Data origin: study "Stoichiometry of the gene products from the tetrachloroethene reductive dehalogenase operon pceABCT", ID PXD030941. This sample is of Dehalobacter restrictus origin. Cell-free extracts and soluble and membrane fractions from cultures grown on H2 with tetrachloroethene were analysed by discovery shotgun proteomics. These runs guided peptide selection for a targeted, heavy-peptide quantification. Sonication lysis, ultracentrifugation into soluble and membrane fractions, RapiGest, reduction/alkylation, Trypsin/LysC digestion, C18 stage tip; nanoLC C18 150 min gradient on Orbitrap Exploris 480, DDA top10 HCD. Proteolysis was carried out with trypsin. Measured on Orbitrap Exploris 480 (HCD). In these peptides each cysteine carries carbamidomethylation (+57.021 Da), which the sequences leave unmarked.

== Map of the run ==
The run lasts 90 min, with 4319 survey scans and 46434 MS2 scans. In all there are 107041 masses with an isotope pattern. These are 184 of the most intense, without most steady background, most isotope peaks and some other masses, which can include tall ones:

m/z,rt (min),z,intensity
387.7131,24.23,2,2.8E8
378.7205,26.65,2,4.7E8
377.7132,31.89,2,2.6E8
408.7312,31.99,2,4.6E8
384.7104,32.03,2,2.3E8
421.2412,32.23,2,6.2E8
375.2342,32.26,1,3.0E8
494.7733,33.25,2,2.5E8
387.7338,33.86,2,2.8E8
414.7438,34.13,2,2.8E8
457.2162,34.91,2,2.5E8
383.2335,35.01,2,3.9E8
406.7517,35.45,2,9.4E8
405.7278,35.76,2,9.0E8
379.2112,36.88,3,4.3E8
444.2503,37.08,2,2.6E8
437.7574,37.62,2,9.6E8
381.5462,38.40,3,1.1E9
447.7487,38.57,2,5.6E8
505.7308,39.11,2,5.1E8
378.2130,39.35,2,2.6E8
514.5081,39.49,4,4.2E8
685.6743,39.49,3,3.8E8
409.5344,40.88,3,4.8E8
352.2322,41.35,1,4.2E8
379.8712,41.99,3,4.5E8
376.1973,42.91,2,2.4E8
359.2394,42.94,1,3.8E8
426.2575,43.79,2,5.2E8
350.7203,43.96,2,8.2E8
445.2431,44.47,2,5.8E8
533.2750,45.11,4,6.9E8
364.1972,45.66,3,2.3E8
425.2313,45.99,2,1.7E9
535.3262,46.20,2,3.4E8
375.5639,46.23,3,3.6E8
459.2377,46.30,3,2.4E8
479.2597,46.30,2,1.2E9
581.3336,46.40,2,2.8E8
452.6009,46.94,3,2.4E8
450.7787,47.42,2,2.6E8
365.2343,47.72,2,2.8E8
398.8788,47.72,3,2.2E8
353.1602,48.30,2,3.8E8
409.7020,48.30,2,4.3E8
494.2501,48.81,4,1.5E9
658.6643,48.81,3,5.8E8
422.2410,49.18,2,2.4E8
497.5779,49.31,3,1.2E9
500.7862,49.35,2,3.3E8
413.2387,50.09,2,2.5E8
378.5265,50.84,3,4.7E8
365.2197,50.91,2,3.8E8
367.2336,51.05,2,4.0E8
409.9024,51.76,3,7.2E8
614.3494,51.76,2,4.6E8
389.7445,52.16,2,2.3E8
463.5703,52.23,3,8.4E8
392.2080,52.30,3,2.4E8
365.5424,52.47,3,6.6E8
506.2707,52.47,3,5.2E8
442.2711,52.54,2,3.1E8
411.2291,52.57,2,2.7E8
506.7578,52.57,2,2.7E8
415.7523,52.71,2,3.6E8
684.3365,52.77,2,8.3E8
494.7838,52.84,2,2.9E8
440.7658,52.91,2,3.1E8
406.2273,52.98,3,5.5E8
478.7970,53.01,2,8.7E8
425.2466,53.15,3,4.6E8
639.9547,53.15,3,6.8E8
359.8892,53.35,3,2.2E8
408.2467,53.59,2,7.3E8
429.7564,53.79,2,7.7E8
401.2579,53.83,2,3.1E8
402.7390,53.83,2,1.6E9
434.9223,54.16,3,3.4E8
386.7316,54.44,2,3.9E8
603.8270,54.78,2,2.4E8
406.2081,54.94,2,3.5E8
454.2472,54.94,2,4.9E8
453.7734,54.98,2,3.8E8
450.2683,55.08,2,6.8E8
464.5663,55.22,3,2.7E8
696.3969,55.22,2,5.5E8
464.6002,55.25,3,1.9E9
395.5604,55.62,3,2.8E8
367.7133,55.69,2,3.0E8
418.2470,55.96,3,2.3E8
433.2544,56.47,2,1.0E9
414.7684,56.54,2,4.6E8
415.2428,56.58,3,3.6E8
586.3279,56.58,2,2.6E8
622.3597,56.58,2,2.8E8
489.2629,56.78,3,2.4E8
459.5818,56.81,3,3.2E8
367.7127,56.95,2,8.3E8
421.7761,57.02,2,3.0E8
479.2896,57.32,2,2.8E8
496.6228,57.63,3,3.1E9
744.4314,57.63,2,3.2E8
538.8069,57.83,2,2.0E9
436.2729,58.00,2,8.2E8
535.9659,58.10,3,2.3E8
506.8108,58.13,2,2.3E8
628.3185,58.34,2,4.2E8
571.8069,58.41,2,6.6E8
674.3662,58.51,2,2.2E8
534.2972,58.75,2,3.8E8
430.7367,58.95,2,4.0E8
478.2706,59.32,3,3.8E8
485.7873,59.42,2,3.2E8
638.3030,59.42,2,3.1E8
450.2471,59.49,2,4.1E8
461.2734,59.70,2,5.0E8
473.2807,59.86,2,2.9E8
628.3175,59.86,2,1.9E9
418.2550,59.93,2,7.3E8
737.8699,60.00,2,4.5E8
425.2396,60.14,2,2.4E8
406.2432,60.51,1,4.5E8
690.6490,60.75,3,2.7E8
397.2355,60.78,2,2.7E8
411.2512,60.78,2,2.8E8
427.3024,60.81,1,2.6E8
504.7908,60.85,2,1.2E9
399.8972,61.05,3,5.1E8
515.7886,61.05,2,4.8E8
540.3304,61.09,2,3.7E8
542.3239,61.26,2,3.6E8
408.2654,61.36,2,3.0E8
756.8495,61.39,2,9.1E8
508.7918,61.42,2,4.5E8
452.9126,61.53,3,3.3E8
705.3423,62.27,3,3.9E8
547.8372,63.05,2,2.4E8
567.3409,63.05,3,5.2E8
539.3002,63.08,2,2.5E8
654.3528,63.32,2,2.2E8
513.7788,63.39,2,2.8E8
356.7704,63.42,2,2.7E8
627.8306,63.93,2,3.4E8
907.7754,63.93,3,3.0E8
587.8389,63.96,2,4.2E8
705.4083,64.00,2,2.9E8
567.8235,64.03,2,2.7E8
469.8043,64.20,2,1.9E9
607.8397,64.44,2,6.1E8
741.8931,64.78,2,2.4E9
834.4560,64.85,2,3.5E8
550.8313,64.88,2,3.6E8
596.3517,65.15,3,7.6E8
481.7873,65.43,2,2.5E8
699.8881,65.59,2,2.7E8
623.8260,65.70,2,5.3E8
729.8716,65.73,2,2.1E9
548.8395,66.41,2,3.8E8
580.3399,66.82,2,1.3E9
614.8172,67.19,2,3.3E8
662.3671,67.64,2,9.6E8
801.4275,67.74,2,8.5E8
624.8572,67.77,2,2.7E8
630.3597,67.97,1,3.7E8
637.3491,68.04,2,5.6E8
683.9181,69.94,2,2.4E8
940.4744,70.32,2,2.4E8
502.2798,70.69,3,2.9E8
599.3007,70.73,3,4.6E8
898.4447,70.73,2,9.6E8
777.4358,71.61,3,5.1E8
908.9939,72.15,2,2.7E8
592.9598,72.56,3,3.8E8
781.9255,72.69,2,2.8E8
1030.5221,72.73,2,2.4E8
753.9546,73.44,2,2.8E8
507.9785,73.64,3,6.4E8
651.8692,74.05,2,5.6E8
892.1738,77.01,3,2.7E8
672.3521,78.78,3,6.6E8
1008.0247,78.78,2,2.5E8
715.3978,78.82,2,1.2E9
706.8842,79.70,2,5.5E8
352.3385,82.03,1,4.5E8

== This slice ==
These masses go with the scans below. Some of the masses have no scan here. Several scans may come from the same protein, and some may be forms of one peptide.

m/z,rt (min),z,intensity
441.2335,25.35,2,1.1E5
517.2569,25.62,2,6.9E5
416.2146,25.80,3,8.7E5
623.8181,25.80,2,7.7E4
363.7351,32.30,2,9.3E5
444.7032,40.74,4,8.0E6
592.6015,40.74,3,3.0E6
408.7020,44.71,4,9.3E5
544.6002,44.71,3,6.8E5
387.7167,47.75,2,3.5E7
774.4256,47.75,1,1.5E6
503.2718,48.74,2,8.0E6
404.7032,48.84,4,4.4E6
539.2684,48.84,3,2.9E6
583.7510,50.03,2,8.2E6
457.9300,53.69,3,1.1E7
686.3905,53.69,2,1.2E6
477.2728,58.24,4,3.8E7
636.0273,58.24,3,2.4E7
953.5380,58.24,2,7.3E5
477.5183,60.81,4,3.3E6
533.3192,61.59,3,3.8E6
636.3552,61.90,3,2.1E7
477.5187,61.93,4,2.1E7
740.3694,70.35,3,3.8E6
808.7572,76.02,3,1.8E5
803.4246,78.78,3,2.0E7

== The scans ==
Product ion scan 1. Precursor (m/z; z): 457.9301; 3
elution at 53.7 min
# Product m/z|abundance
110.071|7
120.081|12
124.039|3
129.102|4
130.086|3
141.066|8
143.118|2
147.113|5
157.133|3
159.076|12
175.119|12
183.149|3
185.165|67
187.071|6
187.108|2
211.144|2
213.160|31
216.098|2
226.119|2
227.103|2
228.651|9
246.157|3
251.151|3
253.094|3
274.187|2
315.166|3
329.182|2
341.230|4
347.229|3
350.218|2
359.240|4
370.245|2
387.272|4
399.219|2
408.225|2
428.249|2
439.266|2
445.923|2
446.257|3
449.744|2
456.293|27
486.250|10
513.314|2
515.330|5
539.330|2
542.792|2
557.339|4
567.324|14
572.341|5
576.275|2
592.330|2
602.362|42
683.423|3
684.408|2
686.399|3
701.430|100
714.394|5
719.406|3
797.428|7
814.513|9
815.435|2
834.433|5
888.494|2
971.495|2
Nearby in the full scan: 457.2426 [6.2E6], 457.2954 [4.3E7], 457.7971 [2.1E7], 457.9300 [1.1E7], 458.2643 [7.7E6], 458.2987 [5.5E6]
Peak annotations: 175.12 (y1) | 246.16 (y2) | 359.24 (y3) | 456.29 (y4) | 228.65 (y4^2+) | 557.34 (y5) | 341.23 (b3) | 567.32 (b5) | 714.39 (b6) | 815.44 (b7) | 408.23 (b7^2+) | 439.27 (y4-17) | 539.33 (y5-18) | 797.43 (b7-18) | 399.22 (b7-18^2+) | 449.74 (b8-18^2+) | 157.13 (a2) | 686.40 (a6) | 120.08 (Imm-F)
Ranking:
- ALRPEFTTPIAR - high, 99%
Source protein: ATP phosphoribosyltransferase regulatory subunit (hisZ, A0A857DJK5)

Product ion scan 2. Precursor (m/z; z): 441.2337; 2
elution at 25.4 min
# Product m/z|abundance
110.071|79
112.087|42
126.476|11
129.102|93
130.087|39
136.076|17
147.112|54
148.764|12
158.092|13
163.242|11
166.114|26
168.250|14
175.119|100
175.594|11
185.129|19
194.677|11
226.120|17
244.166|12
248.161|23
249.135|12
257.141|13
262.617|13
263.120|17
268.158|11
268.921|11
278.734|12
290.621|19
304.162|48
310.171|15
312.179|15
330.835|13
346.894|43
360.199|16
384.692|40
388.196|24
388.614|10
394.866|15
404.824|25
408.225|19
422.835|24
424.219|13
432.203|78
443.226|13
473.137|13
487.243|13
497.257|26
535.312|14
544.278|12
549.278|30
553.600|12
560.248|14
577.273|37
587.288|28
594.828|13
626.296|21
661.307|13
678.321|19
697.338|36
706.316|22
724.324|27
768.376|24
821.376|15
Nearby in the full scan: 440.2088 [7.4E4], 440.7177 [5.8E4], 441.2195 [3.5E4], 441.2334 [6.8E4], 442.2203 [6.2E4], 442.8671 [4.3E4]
Peak annotations: 175.12 (y1) | 360.20 (y3) | 497.26 (y4) | 249.14 (y4^2+) | 626.30 (y5) | 697.34 (y6) | 768.38 (y7) | 384.69 (y7^2+) | 185.13 (b2) | 158.09 (y1-17) | 110.07 (Imm-H) | 112.09 (Imm-R-17)
Ranking:
- IAAEHGQR - fairly high, 95%
Source protein: DUF4446 family protein (GQ588_14805, A0A857DN18)

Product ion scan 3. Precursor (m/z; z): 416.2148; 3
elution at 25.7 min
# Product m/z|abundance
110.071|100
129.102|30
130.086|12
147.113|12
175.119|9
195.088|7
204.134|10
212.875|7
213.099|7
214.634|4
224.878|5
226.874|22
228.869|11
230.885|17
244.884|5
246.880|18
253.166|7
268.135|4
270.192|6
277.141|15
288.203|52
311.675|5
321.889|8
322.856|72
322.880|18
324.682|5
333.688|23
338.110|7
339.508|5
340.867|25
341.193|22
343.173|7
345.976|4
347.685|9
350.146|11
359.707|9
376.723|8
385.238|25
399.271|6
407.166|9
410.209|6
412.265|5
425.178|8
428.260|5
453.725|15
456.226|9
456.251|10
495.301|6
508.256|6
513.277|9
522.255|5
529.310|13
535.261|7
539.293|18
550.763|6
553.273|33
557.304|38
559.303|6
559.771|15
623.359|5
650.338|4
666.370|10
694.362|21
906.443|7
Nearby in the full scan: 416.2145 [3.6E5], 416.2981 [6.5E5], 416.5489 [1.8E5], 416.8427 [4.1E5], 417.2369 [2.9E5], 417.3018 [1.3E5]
Peak annotations: 147.11 (y1) | 204.13 (y2) | 341.19 (y3) | 553.27 (y5) | 277.14 (y5^2+) | 343.17 (b3) | 557.30 (b5) | 694.36 (b6) | 347.69 (b6^2+) | 906.44 (b8) | 453.73 (b8^2+) | 522.26 (b9^2+) | 550.76 (b10^2+) | 129.10 (y1-18) | 130.09 (y1-17) | 535.26 (y5-18) | 268.14 (y5-18^2+) | 508.26 (y9-18^2+) | 539.29 (b5-18) | 529.31 (a5) | 666.37 (a6) | 410.21 (precursor-18^3+) | 195.09 (int. HG) | 350.15 (int. HPD) | 407.17 (int. PDHG) | 110.07 (Imm-H)
Ranking:
- GREITHPDHGK - high, 99%
Source protein: Translation initiation factor IF-3 (infC, A0A857DKL9)

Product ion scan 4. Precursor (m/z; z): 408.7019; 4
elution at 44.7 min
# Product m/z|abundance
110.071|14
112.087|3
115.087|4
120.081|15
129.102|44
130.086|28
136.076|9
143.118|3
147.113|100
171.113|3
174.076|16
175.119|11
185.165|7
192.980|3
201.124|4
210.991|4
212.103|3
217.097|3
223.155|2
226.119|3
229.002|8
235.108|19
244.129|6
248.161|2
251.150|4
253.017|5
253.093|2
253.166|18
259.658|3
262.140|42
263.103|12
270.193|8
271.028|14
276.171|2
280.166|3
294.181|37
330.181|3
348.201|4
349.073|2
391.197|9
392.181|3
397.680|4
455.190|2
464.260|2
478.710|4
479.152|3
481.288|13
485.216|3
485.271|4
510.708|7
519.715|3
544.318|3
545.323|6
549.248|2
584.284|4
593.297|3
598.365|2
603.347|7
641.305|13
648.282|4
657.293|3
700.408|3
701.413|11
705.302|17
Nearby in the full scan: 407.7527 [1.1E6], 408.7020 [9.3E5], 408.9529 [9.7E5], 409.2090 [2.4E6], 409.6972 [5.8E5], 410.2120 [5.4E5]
Peak annotations: 147.11 (y1) | 248.16 (y2) | 657.29 (y5) | 397.68 (y6^2+) | 455.19 (y7^2+) | 519.72 (y8^2+) | 270.19 (b2) | 481.29 (b4) | 129.10 (y1-18) | 130.09 (y1-17) | 593.30 (y5-64) | 510.71 (y8-18^2+) | 253.17 (b2-17) | 175.12 (b3-18^2+) | 464.26 (b4-17) | 110.07 (Imm-H) | 112.09 (Imm-R-17) | 120.08 (Imm-F)
Ranking:
- LRPNIEDHDFM(+15.99)TK - high, 99%
Source protein: Translation initiation factor IF-3 (infC, A0A857DKL9)

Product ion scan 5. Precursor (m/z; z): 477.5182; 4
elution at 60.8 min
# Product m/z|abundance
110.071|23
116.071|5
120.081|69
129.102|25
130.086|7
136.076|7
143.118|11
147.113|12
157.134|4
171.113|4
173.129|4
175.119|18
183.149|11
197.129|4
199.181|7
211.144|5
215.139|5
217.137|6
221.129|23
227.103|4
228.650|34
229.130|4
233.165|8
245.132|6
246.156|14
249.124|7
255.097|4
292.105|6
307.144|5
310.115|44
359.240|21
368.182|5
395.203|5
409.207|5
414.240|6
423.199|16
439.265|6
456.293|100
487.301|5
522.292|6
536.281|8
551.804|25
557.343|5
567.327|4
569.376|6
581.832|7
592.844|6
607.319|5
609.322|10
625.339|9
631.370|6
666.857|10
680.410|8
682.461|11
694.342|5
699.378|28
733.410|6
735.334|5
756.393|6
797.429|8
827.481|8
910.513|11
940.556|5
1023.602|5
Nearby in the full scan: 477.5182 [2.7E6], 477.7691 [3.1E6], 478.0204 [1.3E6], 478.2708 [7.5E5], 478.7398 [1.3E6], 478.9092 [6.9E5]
Compared with scan 1, the neutral mass is about 535.28 Da heavier. Shared peaks include that scan's y1, y2, y3, y4, y4^2+ and y5.
Peak annotations: 175.12 (y1) | 246.16 (y2) | 359.24 (y3) | 456.29 (y4) | 228.65 (y4^2+) | 557.34 (y5) | 310.12 (b3) | 423.20 (b4) | 536.28 (b5) | 607.32 (b6) | 551.80 (b10^2+) | 625.34 (b11^2+) | 229.13 (y2-17) | 439.27 (y4-17) | 292.11 (b3-18) | 666.86 (b12-18^2+) | 395.20 (a4) | 183.15 (int. PI-28) | 211.14 (int. PI) | 221.13 (int. FT-28) | 227.10 (int. PE) | 249.12 (int. FT) | 110.07 (Imm-H) | 120.08 (Imm-F)
Ranking:
- N(+0.98)GHILALRPEFTTPIAR - high, 98%
Source protein: ATP phosphoribosyltransferase regulatory subunit (hisZ, A0A857DJK5)

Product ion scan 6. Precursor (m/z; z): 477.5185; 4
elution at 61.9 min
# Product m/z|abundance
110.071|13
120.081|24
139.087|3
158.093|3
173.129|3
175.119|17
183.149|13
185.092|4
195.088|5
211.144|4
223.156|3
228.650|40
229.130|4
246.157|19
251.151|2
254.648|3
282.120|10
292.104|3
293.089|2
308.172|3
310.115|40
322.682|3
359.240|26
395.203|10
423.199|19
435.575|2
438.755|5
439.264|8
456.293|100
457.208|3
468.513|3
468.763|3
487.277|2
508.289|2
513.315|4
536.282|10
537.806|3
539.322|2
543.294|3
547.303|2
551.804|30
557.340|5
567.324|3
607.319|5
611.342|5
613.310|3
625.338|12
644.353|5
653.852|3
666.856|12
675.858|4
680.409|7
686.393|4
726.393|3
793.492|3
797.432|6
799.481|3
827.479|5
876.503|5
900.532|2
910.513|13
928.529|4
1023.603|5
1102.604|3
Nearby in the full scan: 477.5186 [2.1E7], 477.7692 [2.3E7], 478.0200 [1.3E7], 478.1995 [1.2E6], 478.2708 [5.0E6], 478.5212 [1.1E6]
The same precursor as scan 5. Shared peaks include scan 5's b10^2+, b11^2+, y1, y2, y3, y4, y4^2+ and y5.
Peak annotations: 175.12 (y1) | 246.16 (y2) | 359.24 (y3) | 456.29 (y4) | 228.65 (y4^2+) | 557.34 (y5) | 686.39 (y12^2+) | 799.48 (y14^2+) | 310.12 (b3) | 423.20 (b4) | 536.28 (b5) | 607.32 (b6) | 876.50 (b8) | 438.76 (b8^2+) | 487.28 (b9^2+) | 1102.60 (b10) | 551.80 (b10^2+) | 625.34 (b11^2+) | 675.86 (b12^2+) | 726.39 (b13^2+) | 158.09 (y1-17) | 229.13 (y2-17) | 439.26 (y4-17) | 292.10 (b3-18) | 293.09 (b3-17) | 543.29 (b10-17^2+) | 666.86 (b12-18^2+) | 282.12 (a3) | 395.20 (a4) | 508.29 (a5) | 183.15 (int. PI-28) | 195.09 (int. GH) | 211.14 (int. PI) | 223.16 (int. HI-28) | 251.15 (int. HI) | 308.17 (int. GHI) | 110.07 (Imm-H) | 120.08 (Imm-F)
Ranking:
- N(+0.98)GHILALRPEFTTPIAR - high, 98%
Source protein: ATP phosphoribosyltransferase regulatory subunit (hisZ, A0A857DJK5)

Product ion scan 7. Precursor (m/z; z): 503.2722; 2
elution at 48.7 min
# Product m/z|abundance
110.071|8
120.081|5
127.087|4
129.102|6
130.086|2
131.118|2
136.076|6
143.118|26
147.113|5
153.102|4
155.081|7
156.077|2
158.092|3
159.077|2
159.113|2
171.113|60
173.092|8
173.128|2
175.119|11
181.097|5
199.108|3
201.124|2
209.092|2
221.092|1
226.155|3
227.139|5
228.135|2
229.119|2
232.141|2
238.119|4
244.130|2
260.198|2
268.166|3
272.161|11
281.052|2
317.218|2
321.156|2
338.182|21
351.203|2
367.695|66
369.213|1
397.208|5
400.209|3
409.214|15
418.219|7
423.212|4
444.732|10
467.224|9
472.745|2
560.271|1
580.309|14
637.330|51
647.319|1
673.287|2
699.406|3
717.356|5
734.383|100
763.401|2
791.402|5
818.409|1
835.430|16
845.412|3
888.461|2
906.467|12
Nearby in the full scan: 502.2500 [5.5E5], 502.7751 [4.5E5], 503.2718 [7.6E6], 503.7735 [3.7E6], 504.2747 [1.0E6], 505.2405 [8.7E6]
Peak annotations: 175.12 (y1) | 338.18 (y2) | 467.22 (y3) | 580.31 (y4) | 637.33 (y5) | 734.38 (y6) | 367.70 (y6^2+) | 835.43 (y7) | 418.22 (y7^2+) | 906.47 (y8) | 171.11 (b2) | 272.16 (b3) | 369.21 (b4) | 158.09 (y1-17) | 321.16 (y2-17) | 717.36 (y6-17) | 818.41 (y7-17) | 409.21 (y7-18^2+) | 888.46 (y8-18) | 444.73 (y8-18^2+) | 153.10 (b2-18) | 351.20 (b4-18) | 143.12 (a2) | 127.09 (int. PG-28) | 155.08 (int. PG) | 173.09 (int. AT) | 181.10 (int. TP-18) | 199.11 (int. TP) | 268.17 (int. PGL) | 397.21 (int. PGLE) | 560.27 (int. PGLEY) | 136.08 (Imm-Y)
Ranking:
- VATPGLEYR - high, 99%
Source protein: ATP phosphoribosyltransferase regulatory subunit (hisZ, A0A857DJK5)

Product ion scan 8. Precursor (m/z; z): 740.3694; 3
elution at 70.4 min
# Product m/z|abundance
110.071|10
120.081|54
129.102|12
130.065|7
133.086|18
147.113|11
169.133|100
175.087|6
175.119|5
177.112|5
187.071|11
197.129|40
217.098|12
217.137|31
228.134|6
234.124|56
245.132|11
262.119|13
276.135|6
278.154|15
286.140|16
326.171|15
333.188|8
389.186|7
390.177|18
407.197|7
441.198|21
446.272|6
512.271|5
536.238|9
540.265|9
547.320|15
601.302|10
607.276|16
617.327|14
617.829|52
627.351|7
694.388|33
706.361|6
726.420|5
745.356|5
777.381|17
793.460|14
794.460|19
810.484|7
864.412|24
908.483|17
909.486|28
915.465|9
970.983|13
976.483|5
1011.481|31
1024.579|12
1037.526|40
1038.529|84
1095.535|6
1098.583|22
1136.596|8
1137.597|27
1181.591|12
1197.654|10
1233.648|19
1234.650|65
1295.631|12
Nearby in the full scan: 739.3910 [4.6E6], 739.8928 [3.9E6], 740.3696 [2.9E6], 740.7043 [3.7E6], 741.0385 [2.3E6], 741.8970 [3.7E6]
Peak annotations: 147.11 (y1) | 278.15 (y2) | 407.20 (y3) | 536.24 (y4) | 607.28 (y5) | 777.38 (y7) | 864.41 (y8) | 1011.48 (y9) | 1181.59 (y11) | 1295.63 (y12) | 745.36 (y14^2+) | 915.47 (y17^2+) | 262.12 (b2) | 390.18 (b3) | 1095.54 (b10) | 129.10 (y1-18) | 389.19 (y3-18) | 970.98 (y18-17^2+) | 234.12 (a2) | 110.07 (Imm-H) | 120.08 (Imm-F)
Ranking:
- NFQLNLGHNGIFSGLAEEMK - high, 99%
Source protein: ATP phosphoribosyltransferase regulatory subunit (hisZ, A0A857DJK5)

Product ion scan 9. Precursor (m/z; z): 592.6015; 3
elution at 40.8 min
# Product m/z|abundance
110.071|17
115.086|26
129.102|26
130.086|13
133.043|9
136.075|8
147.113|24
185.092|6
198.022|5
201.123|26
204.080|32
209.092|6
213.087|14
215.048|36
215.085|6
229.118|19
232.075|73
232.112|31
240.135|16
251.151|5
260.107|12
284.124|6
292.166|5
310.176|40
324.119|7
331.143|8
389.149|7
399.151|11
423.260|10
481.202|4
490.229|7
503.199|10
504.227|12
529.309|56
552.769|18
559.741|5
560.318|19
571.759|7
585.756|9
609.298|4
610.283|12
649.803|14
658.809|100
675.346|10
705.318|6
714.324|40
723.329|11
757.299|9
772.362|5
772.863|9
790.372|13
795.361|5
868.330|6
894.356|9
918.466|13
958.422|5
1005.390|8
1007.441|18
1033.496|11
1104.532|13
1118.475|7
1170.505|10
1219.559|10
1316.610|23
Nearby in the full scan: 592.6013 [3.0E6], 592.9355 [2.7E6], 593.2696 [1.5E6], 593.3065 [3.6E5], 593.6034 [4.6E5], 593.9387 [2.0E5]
Peak annotations: 147.11 (y1) | 310.18 (y2) | 423.26 (y3) | 560.32 (y4) | 675.35 (y5) | 790.37 (y6) | 918.47 (y7) | 1033.50 (y8) | 1104.53 (y9) | 552.77 (y9^2+) | 1219.56 (y10) | 610.28 (y10^2+) | 1316.61 (y11) | 658.81 (y11^2+) | 723.33 (y12^2+) | 772.86 (y13^2+) | 232.08 (b2) | 331.14 (b3) | 129.10 (y1-18) | 130.09 (y1-17) | 292.17 (y2-18) | 772.36 (y6-18) | 649.80 (y11-18^2+) | 714.32 (y12-18^2+) | 204.08 (a2) | 185.09 (int. PD-28) | 201.12 (int. VE-28) | 213.09 (int. PD) | 229.12 (int. VE) | 232.11 (int. CV-28) | 251.15 (int. HL) | 260.11 (int. CV) | 284.12 (int. PDA) | 389.15 (int. CVE) | 399.15 (int. PDAD) | 481.20 (int. DDHL) | 110.07 (Imm-H) | 133.04 (Imm-C(cam)) | 136.08 (Imm-Y)
Ranking:
- ACVEPDADKDDHLYK - high, 99%
Source protein: ATP phosphoribosyltransferase regulatory subunit (hisZ, A0A857DJK5)

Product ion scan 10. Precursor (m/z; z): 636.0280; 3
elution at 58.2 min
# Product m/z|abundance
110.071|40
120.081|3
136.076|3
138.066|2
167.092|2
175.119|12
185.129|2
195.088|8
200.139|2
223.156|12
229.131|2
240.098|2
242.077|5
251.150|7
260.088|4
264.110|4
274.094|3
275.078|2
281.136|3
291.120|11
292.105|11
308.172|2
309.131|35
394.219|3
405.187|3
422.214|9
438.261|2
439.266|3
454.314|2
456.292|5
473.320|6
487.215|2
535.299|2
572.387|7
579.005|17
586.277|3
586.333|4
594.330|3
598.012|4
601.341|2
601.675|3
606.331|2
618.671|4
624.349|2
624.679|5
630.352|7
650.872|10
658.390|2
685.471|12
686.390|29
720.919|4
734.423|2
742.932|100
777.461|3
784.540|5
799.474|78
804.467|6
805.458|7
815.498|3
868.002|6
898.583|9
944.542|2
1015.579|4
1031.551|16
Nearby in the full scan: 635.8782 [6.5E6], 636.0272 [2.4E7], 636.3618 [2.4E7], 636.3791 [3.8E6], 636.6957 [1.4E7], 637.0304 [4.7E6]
Compared with scan 5, the neutral mass is about 0.98 Da lighter. Shared peaks include that scan's y1 and y4. Moved by the same mass: that scan's b3 to 309.13, b4 to 422.21, b5 to 535.30, b6 to 606.33.
Peak annotations: 175.12 (y1) | 456.29 (y4) | 658.39 (y6) | 805.46 (y7) | 1031.55 (y9) | 594.33 (y10^2+) | 650.87 (y11^2+) | 686.39 (y12^2+) | 742.93 (y13^2+) | 799.47 (y14^2+) | 868.00 (y15^2+) | 579.01 (y15^3+) | 598.01 (y16^3+) | 309.13 (b3) | 422.21 (b4) | 535.30 (b5) | 606.33 (b6) | 438.26 (b8^2+) | 229.13 (y2-17) | 439.27 (y4-17) | 734.42 (y13-17^2+) | 291.12 (b3-18) | 292.11 (b3-17) | 405.19 (b4-17) | 281.14 (a3) | 394.22 (a4) | 630.35 (precursor-17^3+) | 167.09 (int. GH-28) | 185.13 (int. LA) | 195.09 (int. GH) | 223.16 (int. HI-28) | 251.15 (int. HI) | 308.17 (int. GHI) | 454.31 (int. LALR) | 110.07 (Imm-H) | 120.08 (Imm-F)
Ranking:
- NGHILALRPEFTTPIAR - high, 99%
Source protein: ATP phosphoribosyltransferase regulatory subunit (hisZ, A0A857DJK5)

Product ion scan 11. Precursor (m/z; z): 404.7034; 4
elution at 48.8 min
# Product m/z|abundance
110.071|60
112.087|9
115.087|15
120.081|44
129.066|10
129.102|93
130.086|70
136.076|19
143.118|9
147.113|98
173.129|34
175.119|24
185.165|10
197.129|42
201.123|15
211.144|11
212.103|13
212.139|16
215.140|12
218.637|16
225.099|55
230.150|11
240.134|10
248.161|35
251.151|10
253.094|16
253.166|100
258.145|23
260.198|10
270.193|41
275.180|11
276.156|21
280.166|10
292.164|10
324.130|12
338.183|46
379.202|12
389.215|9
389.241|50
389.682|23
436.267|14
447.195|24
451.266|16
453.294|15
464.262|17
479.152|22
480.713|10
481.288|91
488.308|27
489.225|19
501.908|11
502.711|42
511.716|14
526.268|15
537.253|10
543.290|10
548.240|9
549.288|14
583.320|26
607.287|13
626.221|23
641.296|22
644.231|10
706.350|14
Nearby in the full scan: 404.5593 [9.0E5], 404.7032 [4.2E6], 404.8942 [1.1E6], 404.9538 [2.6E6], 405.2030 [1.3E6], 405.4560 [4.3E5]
Relative to scan 4, this peptide measures about 15.99 Da lighter. Shared peaks include scan 4's b2, b4, y1 and y2. Moved by the same mass, divided by the ion's charge: that scan's y5 to 641.30, y6^2+ to 389.68, y7^2+ to 447.20, y8^2+ to 511.72.
Peak annotations: 147.11 (y1) | 248.16 (y2) | 379.20 (y3) | 526.27 (y4) | 641.30 (y5) | 389.68 (y6^2+) | 447.20 (y7^2+) | 511.72 (y8^2+) | 270.19 (b2) | 481.29 (b4) | 129.10 (y1-18) | 130.09 (y1-17) | 230.15 (y2-18) | 502.71 (y8-18^2+) | 253.17 (b2-17) | 175.12 (b3-18^2+) | 464.26 (b4-17) | 537.25 (b9-17^2+) | 453.29 (a4) | 212.10 (int. PN) | 225.10 (int. DH-28) | 253.09 (int. DH) | 110.07 (Imm-H) | 112.09 (Imm-R-17) | 120.08 (Imm-F)
Ranking:
- LRPNIEDHDFMTK - high, 99%
Source protein: Translation initiation factor IF-3 (infC, A0A857DKL9)

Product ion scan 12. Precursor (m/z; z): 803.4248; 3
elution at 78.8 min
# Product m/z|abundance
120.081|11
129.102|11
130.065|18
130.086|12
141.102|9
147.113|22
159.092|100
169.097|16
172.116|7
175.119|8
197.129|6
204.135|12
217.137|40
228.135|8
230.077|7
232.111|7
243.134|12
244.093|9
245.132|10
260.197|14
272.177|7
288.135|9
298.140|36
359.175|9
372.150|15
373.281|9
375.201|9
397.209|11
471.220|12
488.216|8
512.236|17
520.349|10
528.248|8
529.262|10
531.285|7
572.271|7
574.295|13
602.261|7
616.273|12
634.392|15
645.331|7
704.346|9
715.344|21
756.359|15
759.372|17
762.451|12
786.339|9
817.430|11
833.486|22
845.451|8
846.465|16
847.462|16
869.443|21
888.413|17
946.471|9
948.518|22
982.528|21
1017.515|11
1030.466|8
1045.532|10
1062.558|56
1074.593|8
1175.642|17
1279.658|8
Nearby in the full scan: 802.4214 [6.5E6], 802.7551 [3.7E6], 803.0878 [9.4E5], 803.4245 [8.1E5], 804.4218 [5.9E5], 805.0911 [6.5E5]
Peak annotations: 147.11 (y1) | 204.14 (y2) | 704.35 (y6) | 817.43 (y7) | 397.21 (b4) | 528.25 (b5) | 756.36 (b7) | 869.44 (b8) | 982.53 (b9) | 1279.66 (b12) | 129.10 (y1-18) | 130.09 (y1-17)
Ranking:
- IPEGMIDLLPAELAQLEELEGK - fairly high, 90%
Source protein: ATP phosphoribosyltransferase regulatory subunit (hisZ, A0A857DJK5)

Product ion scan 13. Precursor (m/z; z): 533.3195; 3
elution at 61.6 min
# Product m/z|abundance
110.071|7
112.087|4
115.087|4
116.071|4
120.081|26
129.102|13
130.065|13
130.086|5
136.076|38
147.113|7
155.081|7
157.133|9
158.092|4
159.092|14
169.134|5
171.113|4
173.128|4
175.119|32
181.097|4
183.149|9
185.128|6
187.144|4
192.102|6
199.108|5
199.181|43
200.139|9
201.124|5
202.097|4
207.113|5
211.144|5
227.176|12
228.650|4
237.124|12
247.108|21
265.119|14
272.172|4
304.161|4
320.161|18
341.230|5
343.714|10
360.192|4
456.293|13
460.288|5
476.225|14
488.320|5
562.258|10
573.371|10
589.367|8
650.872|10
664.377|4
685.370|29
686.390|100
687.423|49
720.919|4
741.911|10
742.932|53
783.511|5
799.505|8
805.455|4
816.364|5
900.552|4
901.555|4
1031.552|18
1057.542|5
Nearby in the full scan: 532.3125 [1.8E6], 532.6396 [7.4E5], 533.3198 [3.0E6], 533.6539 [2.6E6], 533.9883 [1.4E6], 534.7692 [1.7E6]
Against scan 1, the neutral mass is about 226.17 Da heavier. Recurring here: scan 1's y1, y4 and y4^2+.
Peak annotations: 175.12 (y1) | 456.29 (y4) | 228.65 (y4^2+) | 805.46 (y7) | 1031.55 (y9) | 650.87 (y11^2+) | 686.39 (y12^2+) | 742.93 (y13^2+) | 227.18 (b2) | 158.09 (y1-17) | 341.23 (y3-18) | 199.18 (a2) | 157.13 (int. LA-28) | 171.11 (int. TP-28) | 181.10 (int. TP-18) | 183.15 (int. PI-28) | 185.13 (int. LA) | 199.11 (int. TP) | 211.14 (int. PI) | 112.09 (Imm-R-17) | 120.08 (Imm-F)
Ranking:
- ILALRPEFTTPIAR - high, 99%
Source protein: ATP phosphoribosyltransferase regulatory subunit (hisZ, A0A857DJK5)

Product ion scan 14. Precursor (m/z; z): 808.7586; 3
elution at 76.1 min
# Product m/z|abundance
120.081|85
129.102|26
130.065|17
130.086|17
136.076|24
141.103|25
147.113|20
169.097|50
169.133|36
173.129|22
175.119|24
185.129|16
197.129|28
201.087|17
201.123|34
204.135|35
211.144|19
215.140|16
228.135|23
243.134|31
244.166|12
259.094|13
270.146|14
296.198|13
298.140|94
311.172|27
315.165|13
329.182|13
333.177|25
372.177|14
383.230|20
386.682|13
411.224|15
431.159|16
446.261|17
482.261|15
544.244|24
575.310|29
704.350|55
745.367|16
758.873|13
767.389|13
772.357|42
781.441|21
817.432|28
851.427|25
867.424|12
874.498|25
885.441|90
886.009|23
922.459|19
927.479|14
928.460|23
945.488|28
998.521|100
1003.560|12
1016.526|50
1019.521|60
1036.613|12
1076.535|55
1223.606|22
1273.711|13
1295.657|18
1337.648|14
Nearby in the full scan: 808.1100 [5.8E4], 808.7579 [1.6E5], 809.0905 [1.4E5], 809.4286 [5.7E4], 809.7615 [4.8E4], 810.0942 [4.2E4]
Compared with scan 12, this peptide measures about 16.00 Da heavier. Shared peaks include that scan's y1, y2, y6 and y7. Moved by the same mass: that scan's b5 to 544.24, b7 to 772.36, b8 to 885.44, b9 to 998.52, b12 to 1295.66.
Peak annotations: 147.11 (y1) | 204.14 (y2) | 333.18 (y3) | 446.26 (y4) | 575.31 (y5) | 704.35 (y6) | 817.43 (y7) | 945.49 (y8) | 1016.53 (y9) | 211.14 (b2) | 544.24 (b5) | 772.36 (b7) | 885.44 (b8) | 998.52 (b9) | 1295.66 (b12) | 129.10 (y1-18) | 130.09 (y1-17) | 315.17 (y3-18) | 927.48 (y8-18) | 928.46 (y8-17) | 867.42 (b8-18) | 298.14 (int. PAE) | 372.18 (int. LEE) | 411.22 (int. LPAE) | 431.16 (int. PEGM(+15.99)) | 482.26 (int. PAELA)
Ranking:
- IPEGM(+15.99)IDLLPAELAQLEELEGK - high, 99%
Source protein: ATP phosphoribosyltransferase regulatory subunit (hisZ, A0A857DJK5)

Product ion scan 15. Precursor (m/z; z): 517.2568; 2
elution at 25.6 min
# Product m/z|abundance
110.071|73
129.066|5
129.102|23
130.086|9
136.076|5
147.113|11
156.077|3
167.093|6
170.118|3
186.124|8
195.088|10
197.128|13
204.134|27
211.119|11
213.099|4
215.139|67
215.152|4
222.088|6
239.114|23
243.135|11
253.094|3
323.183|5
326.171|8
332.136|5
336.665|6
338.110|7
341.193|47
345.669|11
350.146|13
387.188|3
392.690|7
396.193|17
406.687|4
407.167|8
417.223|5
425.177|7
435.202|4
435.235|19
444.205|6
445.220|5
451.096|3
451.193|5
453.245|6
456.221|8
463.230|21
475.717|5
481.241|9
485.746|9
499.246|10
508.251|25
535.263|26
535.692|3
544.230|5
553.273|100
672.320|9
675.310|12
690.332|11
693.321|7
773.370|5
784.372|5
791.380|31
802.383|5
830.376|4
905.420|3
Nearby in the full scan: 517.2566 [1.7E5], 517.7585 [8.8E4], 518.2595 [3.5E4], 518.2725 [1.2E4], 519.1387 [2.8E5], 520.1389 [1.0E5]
Compared with scan 3, this peptide measures about 213.12 Da lighter. Shared peaks include that scan's y1, y2, y3 and y5. Shifted by that mass, divided by the ion's charge: scan 3's b6 to 481.24 (b4 here), b8 to 693.32 (b6 here), b10^2+ to 444.21 (b8^2+ here).
Peak annotations: 147.11 (y1) | 204.13 (y2) | 341.19 (y3) | 456.22 (y4) | 553.27 (y5) | 690.33 (y6) | 345.67 (y6^2+) | 791.38 (y7) | 396.19 (y7^2+) | 243.14 (b2) | 481.24 (b4) | 693.32 (b6) | 830.38 (b7) | 444.21 (b8^2+) | 129.10 (y1-18) | 130.09 (y1-17) | 186.12 (y2-18) | 323.18 (y3-18) | 535.26 (y5-18) | 672.32 (y6-18) | 336.67 (y6-18^2+) | 773.37 (y7-18) | 387.19 (y7-18^2+) | 326.17 (b3-18) | 463.23 (b4-18) | 675.31 (b6-18) | 406.69 (b7-18^2+) | 435.20 (b8-18^2+) | 215.14 (a2) | 453.25 (a4) | 802.38 (a7) | 508.25 (precursor-18^2+) | 167.09 (int. HG-28) | 195.09 (int. HG) | 211.12 (int. TH-28) | 239.11 (int. TH) | 253.09 (int. DH) | 350.15 (int. HPD) | 407.17 (int. PDHG) | 451.19 (int. THPD) | 110.07 (Imm-H)
Ranking:
- EITHPDHGK - high, 99%
Source protein: Translation initiation factor IF-3 (infC, A0A857DKL9)

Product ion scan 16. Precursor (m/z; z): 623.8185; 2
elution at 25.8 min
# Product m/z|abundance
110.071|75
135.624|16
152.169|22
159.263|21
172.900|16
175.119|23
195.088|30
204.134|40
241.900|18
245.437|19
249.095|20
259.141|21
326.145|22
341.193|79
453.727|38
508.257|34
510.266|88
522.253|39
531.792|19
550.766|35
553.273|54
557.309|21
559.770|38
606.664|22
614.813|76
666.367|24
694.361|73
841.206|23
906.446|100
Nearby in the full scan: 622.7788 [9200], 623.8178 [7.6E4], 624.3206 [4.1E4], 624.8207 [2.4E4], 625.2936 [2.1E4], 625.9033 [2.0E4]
Same neutral mass as scan 3, at another charge and at about the same time. The peaks in common include that scan's b6, b8, b8^2+, b9^2+, b10^2+, y2, y3 and y5.
Peak annotations: 204.13 (y2) | 341.19 (y3) | 553.27 (y5) | 557.31 (b5) | 694.36 (b6) | 906.45 (b8) | 453.73 (b8^2+) | 522.25 (b9^2+) | 550.77 (b10^2+) | 508.26 (y9-18^2+) | 326.15 (b3-17) | 666.37 (a6) | 614.81 (precursor-18^2+) | 195.09 (int. HG) | 110.07 (Imm-H)
Ranking:
- GREITHPDHGK - high, 98%
Source protein: Translation initiation factor IF-3 (infC, A0A857DKL9)

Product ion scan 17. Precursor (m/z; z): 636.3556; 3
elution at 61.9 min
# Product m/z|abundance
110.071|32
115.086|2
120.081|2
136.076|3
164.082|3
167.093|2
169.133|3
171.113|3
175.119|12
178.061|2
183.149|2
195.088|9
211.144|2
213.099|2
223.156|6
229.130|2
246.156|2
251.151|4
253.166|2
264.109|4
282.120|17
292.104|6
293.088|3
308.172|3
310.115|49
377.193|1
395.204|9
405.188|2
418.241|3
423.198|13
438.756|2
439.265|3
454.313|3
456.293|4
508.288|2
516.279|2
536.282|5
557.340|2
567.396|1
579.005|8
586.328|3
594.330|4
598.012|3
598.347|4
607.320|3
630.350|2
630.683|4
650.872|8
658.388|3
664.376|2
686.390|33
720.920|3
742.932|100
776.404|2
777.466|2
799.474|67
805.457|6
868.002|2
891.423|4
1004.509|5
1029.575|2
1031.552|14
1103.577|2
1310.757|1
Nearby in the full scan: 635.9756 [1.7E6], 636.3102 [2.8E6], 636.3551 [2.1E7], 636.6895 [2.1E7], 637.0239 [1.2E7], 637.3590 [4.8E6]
Same neutral mass as scan 6, in a different charge state and at about the same time. Shared peaks include scan 6's b6, b8^2+, y1, y2, y4, y5, y12^2+ and y14^2+.
Peak annotations: 175.12 (y1) | 246.16 (y2) | 456.29 (y4) | 557.34 (y5) | 658.39 (y6) | 805.46 (y7) | 1031.55 (y9) | 516.28 (y9^2+) | 594.33 (y10^2+) | 650.87 (y11^2+) | 686.39 (y12^2+) | 742.93 (y13^2+) | 799.47 (y14^2+) | 868.00 (y15^2+) | 579.01 (y15^3+) | 598.01 (y16^3+) | 310.12 (b3) | 423.20 (b4) | 536.28 (b5) | 607.32 (b6) | 438.76 (b8^2+) | 229.13 (y2-17) | 439.27 (y4-17) | 292.10 (b3-18) | 293.09 (b3-17) | 405.19 (b4-18) | 282.12 (a3) | 395.20 (a4) | 508.29 (a5) | 630.35 (precursor-18^3+) | 630.68 (precursor-17^3+) | 167.09 (int. GH-28) | 183.15 (int. PI-28) | 195.09 (int. GH) | 211.14 (int. PI) | 223.16 (int. HI-28) | 251.15 (int. HI) | 308.17 (int. GHI) | 454.31 (int. LALR) | 110.07 (Imm-H) | 120.08 (Imm-F) | 598.35 (y16^3+ isotope)
Ranking:
- N(+0.98)GHILALRPEFTTPIAR - high, 98%
Source protein: ATP phosphoribosyltransferase regulatory subunit (hisZ, A0A857DJK5)

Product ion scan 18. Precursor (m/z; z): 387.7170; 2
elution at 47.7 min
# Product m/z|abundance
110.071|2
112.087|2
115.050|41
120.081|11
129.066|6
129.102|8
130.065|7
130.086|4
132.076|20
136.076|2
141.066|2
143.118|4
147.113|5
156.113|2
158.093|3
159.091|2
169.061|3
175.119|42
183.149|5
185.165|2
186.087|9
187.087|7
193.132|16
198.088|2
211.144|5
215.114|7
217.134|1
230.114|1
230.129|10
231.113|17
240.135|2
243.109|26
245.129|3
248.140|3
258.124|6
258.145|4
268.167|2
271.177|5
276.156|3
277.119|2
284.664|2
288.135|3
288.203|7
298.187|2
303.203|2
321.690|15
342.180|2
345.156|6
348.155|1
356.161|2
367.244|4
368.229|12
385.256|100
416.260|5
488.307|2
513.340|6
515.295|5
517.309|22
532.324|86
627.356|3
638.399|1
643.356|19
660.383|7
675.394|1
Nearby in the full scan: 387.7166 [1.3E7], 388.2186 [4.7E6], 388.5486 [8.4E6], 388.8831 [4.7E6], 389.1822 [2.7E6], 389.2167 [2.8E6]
Peak annotations: 175.12 (y1) | 288.20 (y2) | 385.26 (y3) | 532.32 (y4) | 660.38 (y5) | 115.05 (b2) | 243.11 (b3) | 158.09 (y1-17) | 271.18 (y2-17) | 367.24 (y3-18) | 368.23 (y3-17) | 515.30 (y4-17) | 643.36 (y5-17) | 215.11 (a3) | 183.15 (int. PL-28) | 186.09 (int. GQ) | 211.14 (int. PL) | 217.13 (int. FP-28) | 245.13 (int. FP) | 112.09 (Imm-R-17) | 120.08 (Imm-F)
Ranking:
- GGQFPLR - high, 99%
Source protein: ATP phosphoribosyltransferase regulatory subunit (hisZ, A0A857DJK5)

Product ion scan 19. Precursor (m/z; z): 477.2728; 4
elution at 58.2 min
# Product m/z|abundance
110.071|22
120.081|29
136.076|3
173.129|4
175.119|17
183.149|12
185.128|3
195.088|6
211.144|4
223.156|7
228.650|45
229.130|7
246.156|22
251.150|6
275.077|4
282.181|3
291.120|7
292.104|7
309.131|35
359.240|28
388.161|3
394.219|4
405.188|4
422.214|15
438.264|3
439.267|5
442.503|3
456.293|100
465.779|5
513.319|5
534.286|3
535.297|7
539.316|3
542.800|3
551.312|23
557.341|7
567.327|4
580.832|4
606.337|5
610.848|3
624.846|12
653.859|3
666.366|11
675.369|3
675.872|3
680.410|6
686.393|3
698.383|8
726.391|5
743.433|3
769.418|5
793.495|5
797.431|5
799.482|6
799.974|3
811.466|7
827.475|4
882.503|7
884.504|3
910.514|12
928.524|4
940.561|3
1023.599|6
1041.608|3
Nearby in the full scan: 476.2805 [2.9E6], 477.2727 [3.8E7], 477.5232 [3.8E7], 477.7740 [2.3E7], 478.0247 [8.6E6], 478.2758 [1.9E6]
Same neutral mass as scan 10, in a different charge state and at about the same time. Recurring here: that scan's b4, b5, b6, b8^2+, y1, y4, y12^2+ and y14^2+.
Peak annotations: 175.12 (y1) | 246.16 (y2) | 359.24 (y3) | 456.29 (y4) | 228.65 (y4^2+) | 557.34 (y5) | 686.39 (y12^2+) | 799.48 (y14^2+) | 309.13 (b3) | 422.21 (b4) | 535.30 (b5) | 606.34 (b6) | 438.26 (b8^2+) | 551.31 (b10^2+) | 624.85 (b11^2+) | 675.37 (b12^2+) | 229.13 (y2-17) | 439.27 (y4-17) | 291.12 (b3-18) | 292.10 (b3-17) | 405.19 (b4-17) | 542.80 (b10-17^2+) | 666.37 (b12-18^2+) | 394.22 (a4) | 183.15 (int. PI-28) | 185.13 (int. LA) | 195.09 (int. GH) | 211.14 (int. PI) | 223.16 (int. HI-28) | 251.15 (int. HI) | 282.18 (int. PIA) | 110.07 (Imm-H) | 120.08 (Imm-F) | 675.87 (b12^2+ isotope)
Ranking:
- NGHILALRPEFTTPIAR - high, 99%
Source protein: ATP phosphoribosyltransferase regulatory subunit (hisZ, A0A857DJK5)

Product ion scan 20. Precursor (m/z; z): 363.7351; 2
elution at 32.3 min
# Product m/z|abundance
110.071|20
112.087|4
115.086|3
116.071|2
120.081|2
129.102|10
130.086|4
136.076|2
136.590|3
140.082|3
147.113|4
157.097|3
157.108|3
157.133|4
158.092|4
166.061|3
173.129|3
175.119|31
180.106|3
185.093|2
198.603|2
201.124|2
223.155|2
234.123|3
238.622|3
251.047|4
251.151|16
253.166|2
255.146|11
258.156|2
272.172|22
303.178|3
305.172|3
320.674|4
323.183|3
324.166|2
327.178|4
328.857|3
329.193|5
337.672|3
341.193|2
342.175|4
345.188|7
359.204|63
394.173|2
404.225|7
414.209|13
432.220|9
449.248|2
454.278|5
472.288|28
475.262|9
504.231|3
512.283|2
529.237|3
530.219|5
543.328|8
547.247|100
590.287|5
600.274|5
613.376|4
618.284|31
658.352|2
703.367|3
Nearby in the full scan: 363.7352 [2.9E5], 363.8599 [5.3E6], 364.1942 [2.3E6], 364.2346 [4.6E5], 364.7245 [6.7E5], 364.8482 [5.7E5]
Peak annotations: -
Ranking: unidentified
Seems to contain ions of: RTSSDALSPR [z=3] - 175.12 (y1) | 258.16 (b2) | 272.17 (y2) | 345.19 (b3) | 359.20 (y3) | 432.22 (b4) | 472.29 (y4) | 543.33 (y5) | 547.25 (b5) | 618.28 (b6) | 658.35 (y6)

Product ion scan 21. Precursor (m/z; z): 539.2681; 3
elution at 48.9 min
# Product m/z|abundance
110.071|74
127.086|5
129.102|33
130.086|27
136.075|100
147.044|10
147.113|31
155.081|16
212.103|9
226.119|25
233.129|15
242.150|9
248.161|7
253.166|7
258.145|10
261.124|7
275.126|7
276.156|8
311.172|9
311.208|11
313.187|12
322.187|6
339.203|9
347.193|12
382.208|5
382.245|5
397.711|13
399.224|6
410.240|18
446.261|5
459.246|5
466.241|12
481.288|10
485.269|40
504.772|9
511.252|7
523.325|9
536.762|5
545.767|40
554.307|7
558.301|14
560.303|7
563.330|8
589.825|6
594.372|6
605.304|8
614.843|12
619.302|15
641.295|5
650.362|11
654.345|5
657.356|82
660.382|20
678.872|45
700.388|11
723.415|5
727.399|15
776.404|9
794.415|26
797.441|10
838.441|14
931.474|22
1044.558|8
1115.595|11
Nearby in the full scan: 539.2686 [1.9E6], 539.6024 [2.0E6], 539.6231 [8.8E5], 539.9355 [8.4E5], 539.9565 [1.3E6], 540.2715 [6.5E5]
The same neutral mass as scan 11, at another charge and at about the same time. Shared peaks include scan 11's b4, y1, y2 and y5.
Peak annotations: 147.11 (y1) | 248.16 (y2) | 641.30 (y5) | 481.29 (b4) | 594.37 (b5) | 723.42 (b6) | 838.44 (b7) | 545.77 (b9^2+) | 619.30 (b10^2+) | 129.10 (y1-18) | 130.09 (y1-17) | 253.17 (b2-17) | 127.09 (b2-17^2+) | 536.76 (b9-18^2+) | 110.07 (Imm-H)
Ranking:
- LRPNIEDHDFMTK - high, 99%
Source protein: Translation initiation factor IF-3 (infC, A0A857DKL9)

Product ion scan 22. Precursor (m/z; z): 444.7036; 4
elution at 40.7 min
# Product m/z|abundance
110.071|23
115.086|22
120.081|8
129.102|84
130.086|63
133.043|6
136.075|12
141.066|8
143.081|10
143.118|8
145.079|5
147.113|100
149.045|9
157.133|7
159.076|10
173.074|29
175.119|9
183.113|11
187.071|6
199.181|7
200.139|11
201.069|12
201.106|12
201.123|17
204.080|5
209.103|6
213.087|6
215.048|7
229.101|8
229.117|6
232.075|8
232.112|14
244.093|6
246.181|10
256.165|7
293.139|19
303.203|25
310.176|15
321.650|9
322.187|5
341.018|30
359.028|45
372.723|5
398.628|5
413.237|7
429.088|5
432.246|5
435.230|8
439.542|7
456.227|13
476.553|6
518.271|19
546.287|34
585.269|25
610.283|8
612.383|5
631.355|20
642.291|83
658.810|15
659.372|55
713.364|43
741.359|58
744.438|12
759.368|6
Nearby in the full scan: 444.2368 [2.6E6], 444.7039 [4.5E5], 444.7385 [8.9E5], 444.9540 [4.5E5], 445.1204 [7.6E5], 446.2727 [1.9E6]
Same neutral mass as scan 9, in a different charge state and at about the same time. Recurring here: scan 9's b2, y1, y2, y10^2+ and y11^2+.
Peak annotations: 147.11 (y1) | 310.18 (y2) | 610.28 (y10^2+) | 658.81 (y11^2+) | 439.54 (y11^3+) | 232.08 (b2) | 129.10 (y1-18) | 130.09 (y1-17) | 204.08 (a2) | 110.07 (Imm-H) | 133.04 (Imm-C(cam)) | 136.08 (Imm-Y)
Ranking:
- ACVEPDADKDDHLYK - fairly high, 90%
Source protein: ATP phosphoribosyltransferase regulatory subunit (hisZ, A0A857DJK5)

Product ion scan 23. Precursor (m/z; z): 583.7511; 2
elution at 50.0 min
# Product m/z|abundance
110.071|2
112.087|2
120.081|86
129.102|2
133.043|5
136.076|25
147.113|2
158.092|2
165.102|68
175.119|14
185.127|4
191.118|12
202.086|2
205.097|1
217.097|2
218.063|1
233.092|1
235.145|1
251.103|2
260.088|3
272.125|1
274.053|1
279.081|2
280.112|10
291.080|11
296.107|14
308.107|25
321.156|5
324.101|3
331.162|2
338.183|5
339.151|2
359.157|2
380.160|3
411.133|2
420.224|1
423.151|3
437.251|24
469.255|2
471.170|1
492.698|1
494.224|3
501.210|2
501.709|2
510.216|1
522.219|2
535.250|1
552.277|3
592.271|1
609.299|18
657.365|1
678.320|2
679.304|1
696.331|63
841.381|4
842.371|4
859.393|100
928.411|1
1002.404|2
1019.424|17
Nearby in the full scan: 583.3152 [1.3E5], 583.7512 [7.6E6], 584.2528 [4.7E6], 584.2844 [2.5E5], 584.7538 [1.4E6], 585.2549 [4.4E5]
Peak annotations: 175.12 (y1) | 338.18 (y2) | 437.25 (y3) | 552.28 (y4) | 609.30 (y5) | 696.33 (y6) | 859.39 (y7) | 1019.42 (y8) | 510.22 (y8^2+) | 308.11 (b2) | 471.17 (b3) | 158.09 (y1-17) | 321.16 (y2-17) | 420.22 (y3-17) | 535.25 (y4-17) | 592.27 (y5-17) | 678.32 (y6-18) | 679.30 (y6-17) | 841.38 (y7-18) | 842.37 (y7-17) | 1002.40 (y8-17) | 501.21 (y8-18^2+) | 280.11 (a2) | 233.09 (int. YS-18) | 251.10 (int. YS) | 260.09 (int. SGD) | 272.13 (int. GDV) | 296.11 (int. CY-28) | 324.10 (int. CY) | 359.16 (int. SGDV) | 411.13 (int. CYS) | 423.15 (int. YSGD) | 112.09 (Imm-R-17) | 120.08 (Imm-F) | 133.04 (Imm-C(cam)) | 136.08 (Imm-Y) | 501.71 (y8-18^2+ isotope)
Ranking:
- FCYSGDVYR - high, 99%
Source protein: ATP phosphoribosyltransferase regulatory subunit (hisZ, A0A857DJK5)

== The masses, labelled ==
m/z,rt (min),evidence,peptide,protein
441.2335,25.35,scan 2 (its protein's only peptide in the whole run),IAAEHGQR,DUF4446 family protein (A0A857DN18) (rests on one peptide)
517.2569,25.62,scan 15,EITHPDHGK,infC
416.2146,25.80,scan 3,GREITHPDHGK,infC
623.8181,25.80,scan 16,GREITHPDHGK,infC
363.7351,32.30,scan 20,unlabelled,-
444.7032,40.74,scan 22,ACVEPDADKDDHLYK,hisZ
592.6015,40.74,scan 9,ACVEPDADKDDHLYK,hisZ
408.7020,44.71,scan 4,LRPNIEDHDFM(+15.99)TK,infC
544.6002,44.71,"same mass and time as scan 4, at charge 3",LRPNIEDHDFM(+15.99)TK,infC
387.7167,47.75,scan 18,GGQFPLR,hisZ
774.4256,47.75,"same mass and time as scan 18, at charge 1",GGQFPLR,hisZ
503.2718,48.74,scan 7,VATPGLEYR,hisZ
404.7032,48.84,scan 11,LRPNIEDHDFMTK,infC
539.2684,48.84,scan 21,LRPNIEDHDFMTK,infC
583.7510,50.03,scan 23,FCYSGDVYR,hisZ
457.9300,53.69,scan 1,ALRPEFTTPIAR,hisZ
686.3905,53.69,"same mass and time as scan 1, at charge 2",ALRPEFTTPIAR,hisZ
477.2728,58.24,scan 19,NGHILALRPEFTTPIAR,hisZ
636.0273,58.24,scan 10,NGHILALRPEFTTPIAR,hisZ
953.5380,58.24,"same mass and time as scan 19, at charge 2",NGHILALRPEFTTPIAR,hisZ
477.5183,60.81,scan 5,N(+0.98)GHILALRPEFTTPIAR,hisZ
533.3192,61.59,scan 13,ILALRPEFTTPIAR,hisZ
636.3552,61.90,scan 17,N(+0.98)GHILALRPEFTTPIAR,hisZ
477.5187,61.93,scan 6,N(+0.98)GHILALRPEFTTPIAR,hisZ
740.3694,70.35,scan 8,NFQLNLGHNGIFSGLAEEMK,hisZ
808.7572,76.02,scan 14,IPEGM(+15.99)IDLLPAELAQLEELEGK,hisZ
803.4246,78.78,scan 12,IPEGMIDLLPAELAQLEELEGK,hisZ

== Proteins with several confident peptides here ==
- Scans 1, 5, 6, 7, 8, 9, 10, 12, 13, 14, 17, 18, 19, 22 and 23: 9 peptides of ATP phosphoribosyltransferase regulatory subunit (hisZ, A0A857DJK5). These scans cover residues 10-31, 44-67, 72-88, 96-111 and 154-173 of its 386 residues.
- Scans 3, 4, 11, 15, 16 and 21: 3 peptides of Translation initiation factor IF-3 (infC, A0A857DKL9). These scans cover residues 90-102 and 124-134 of its 173 residues.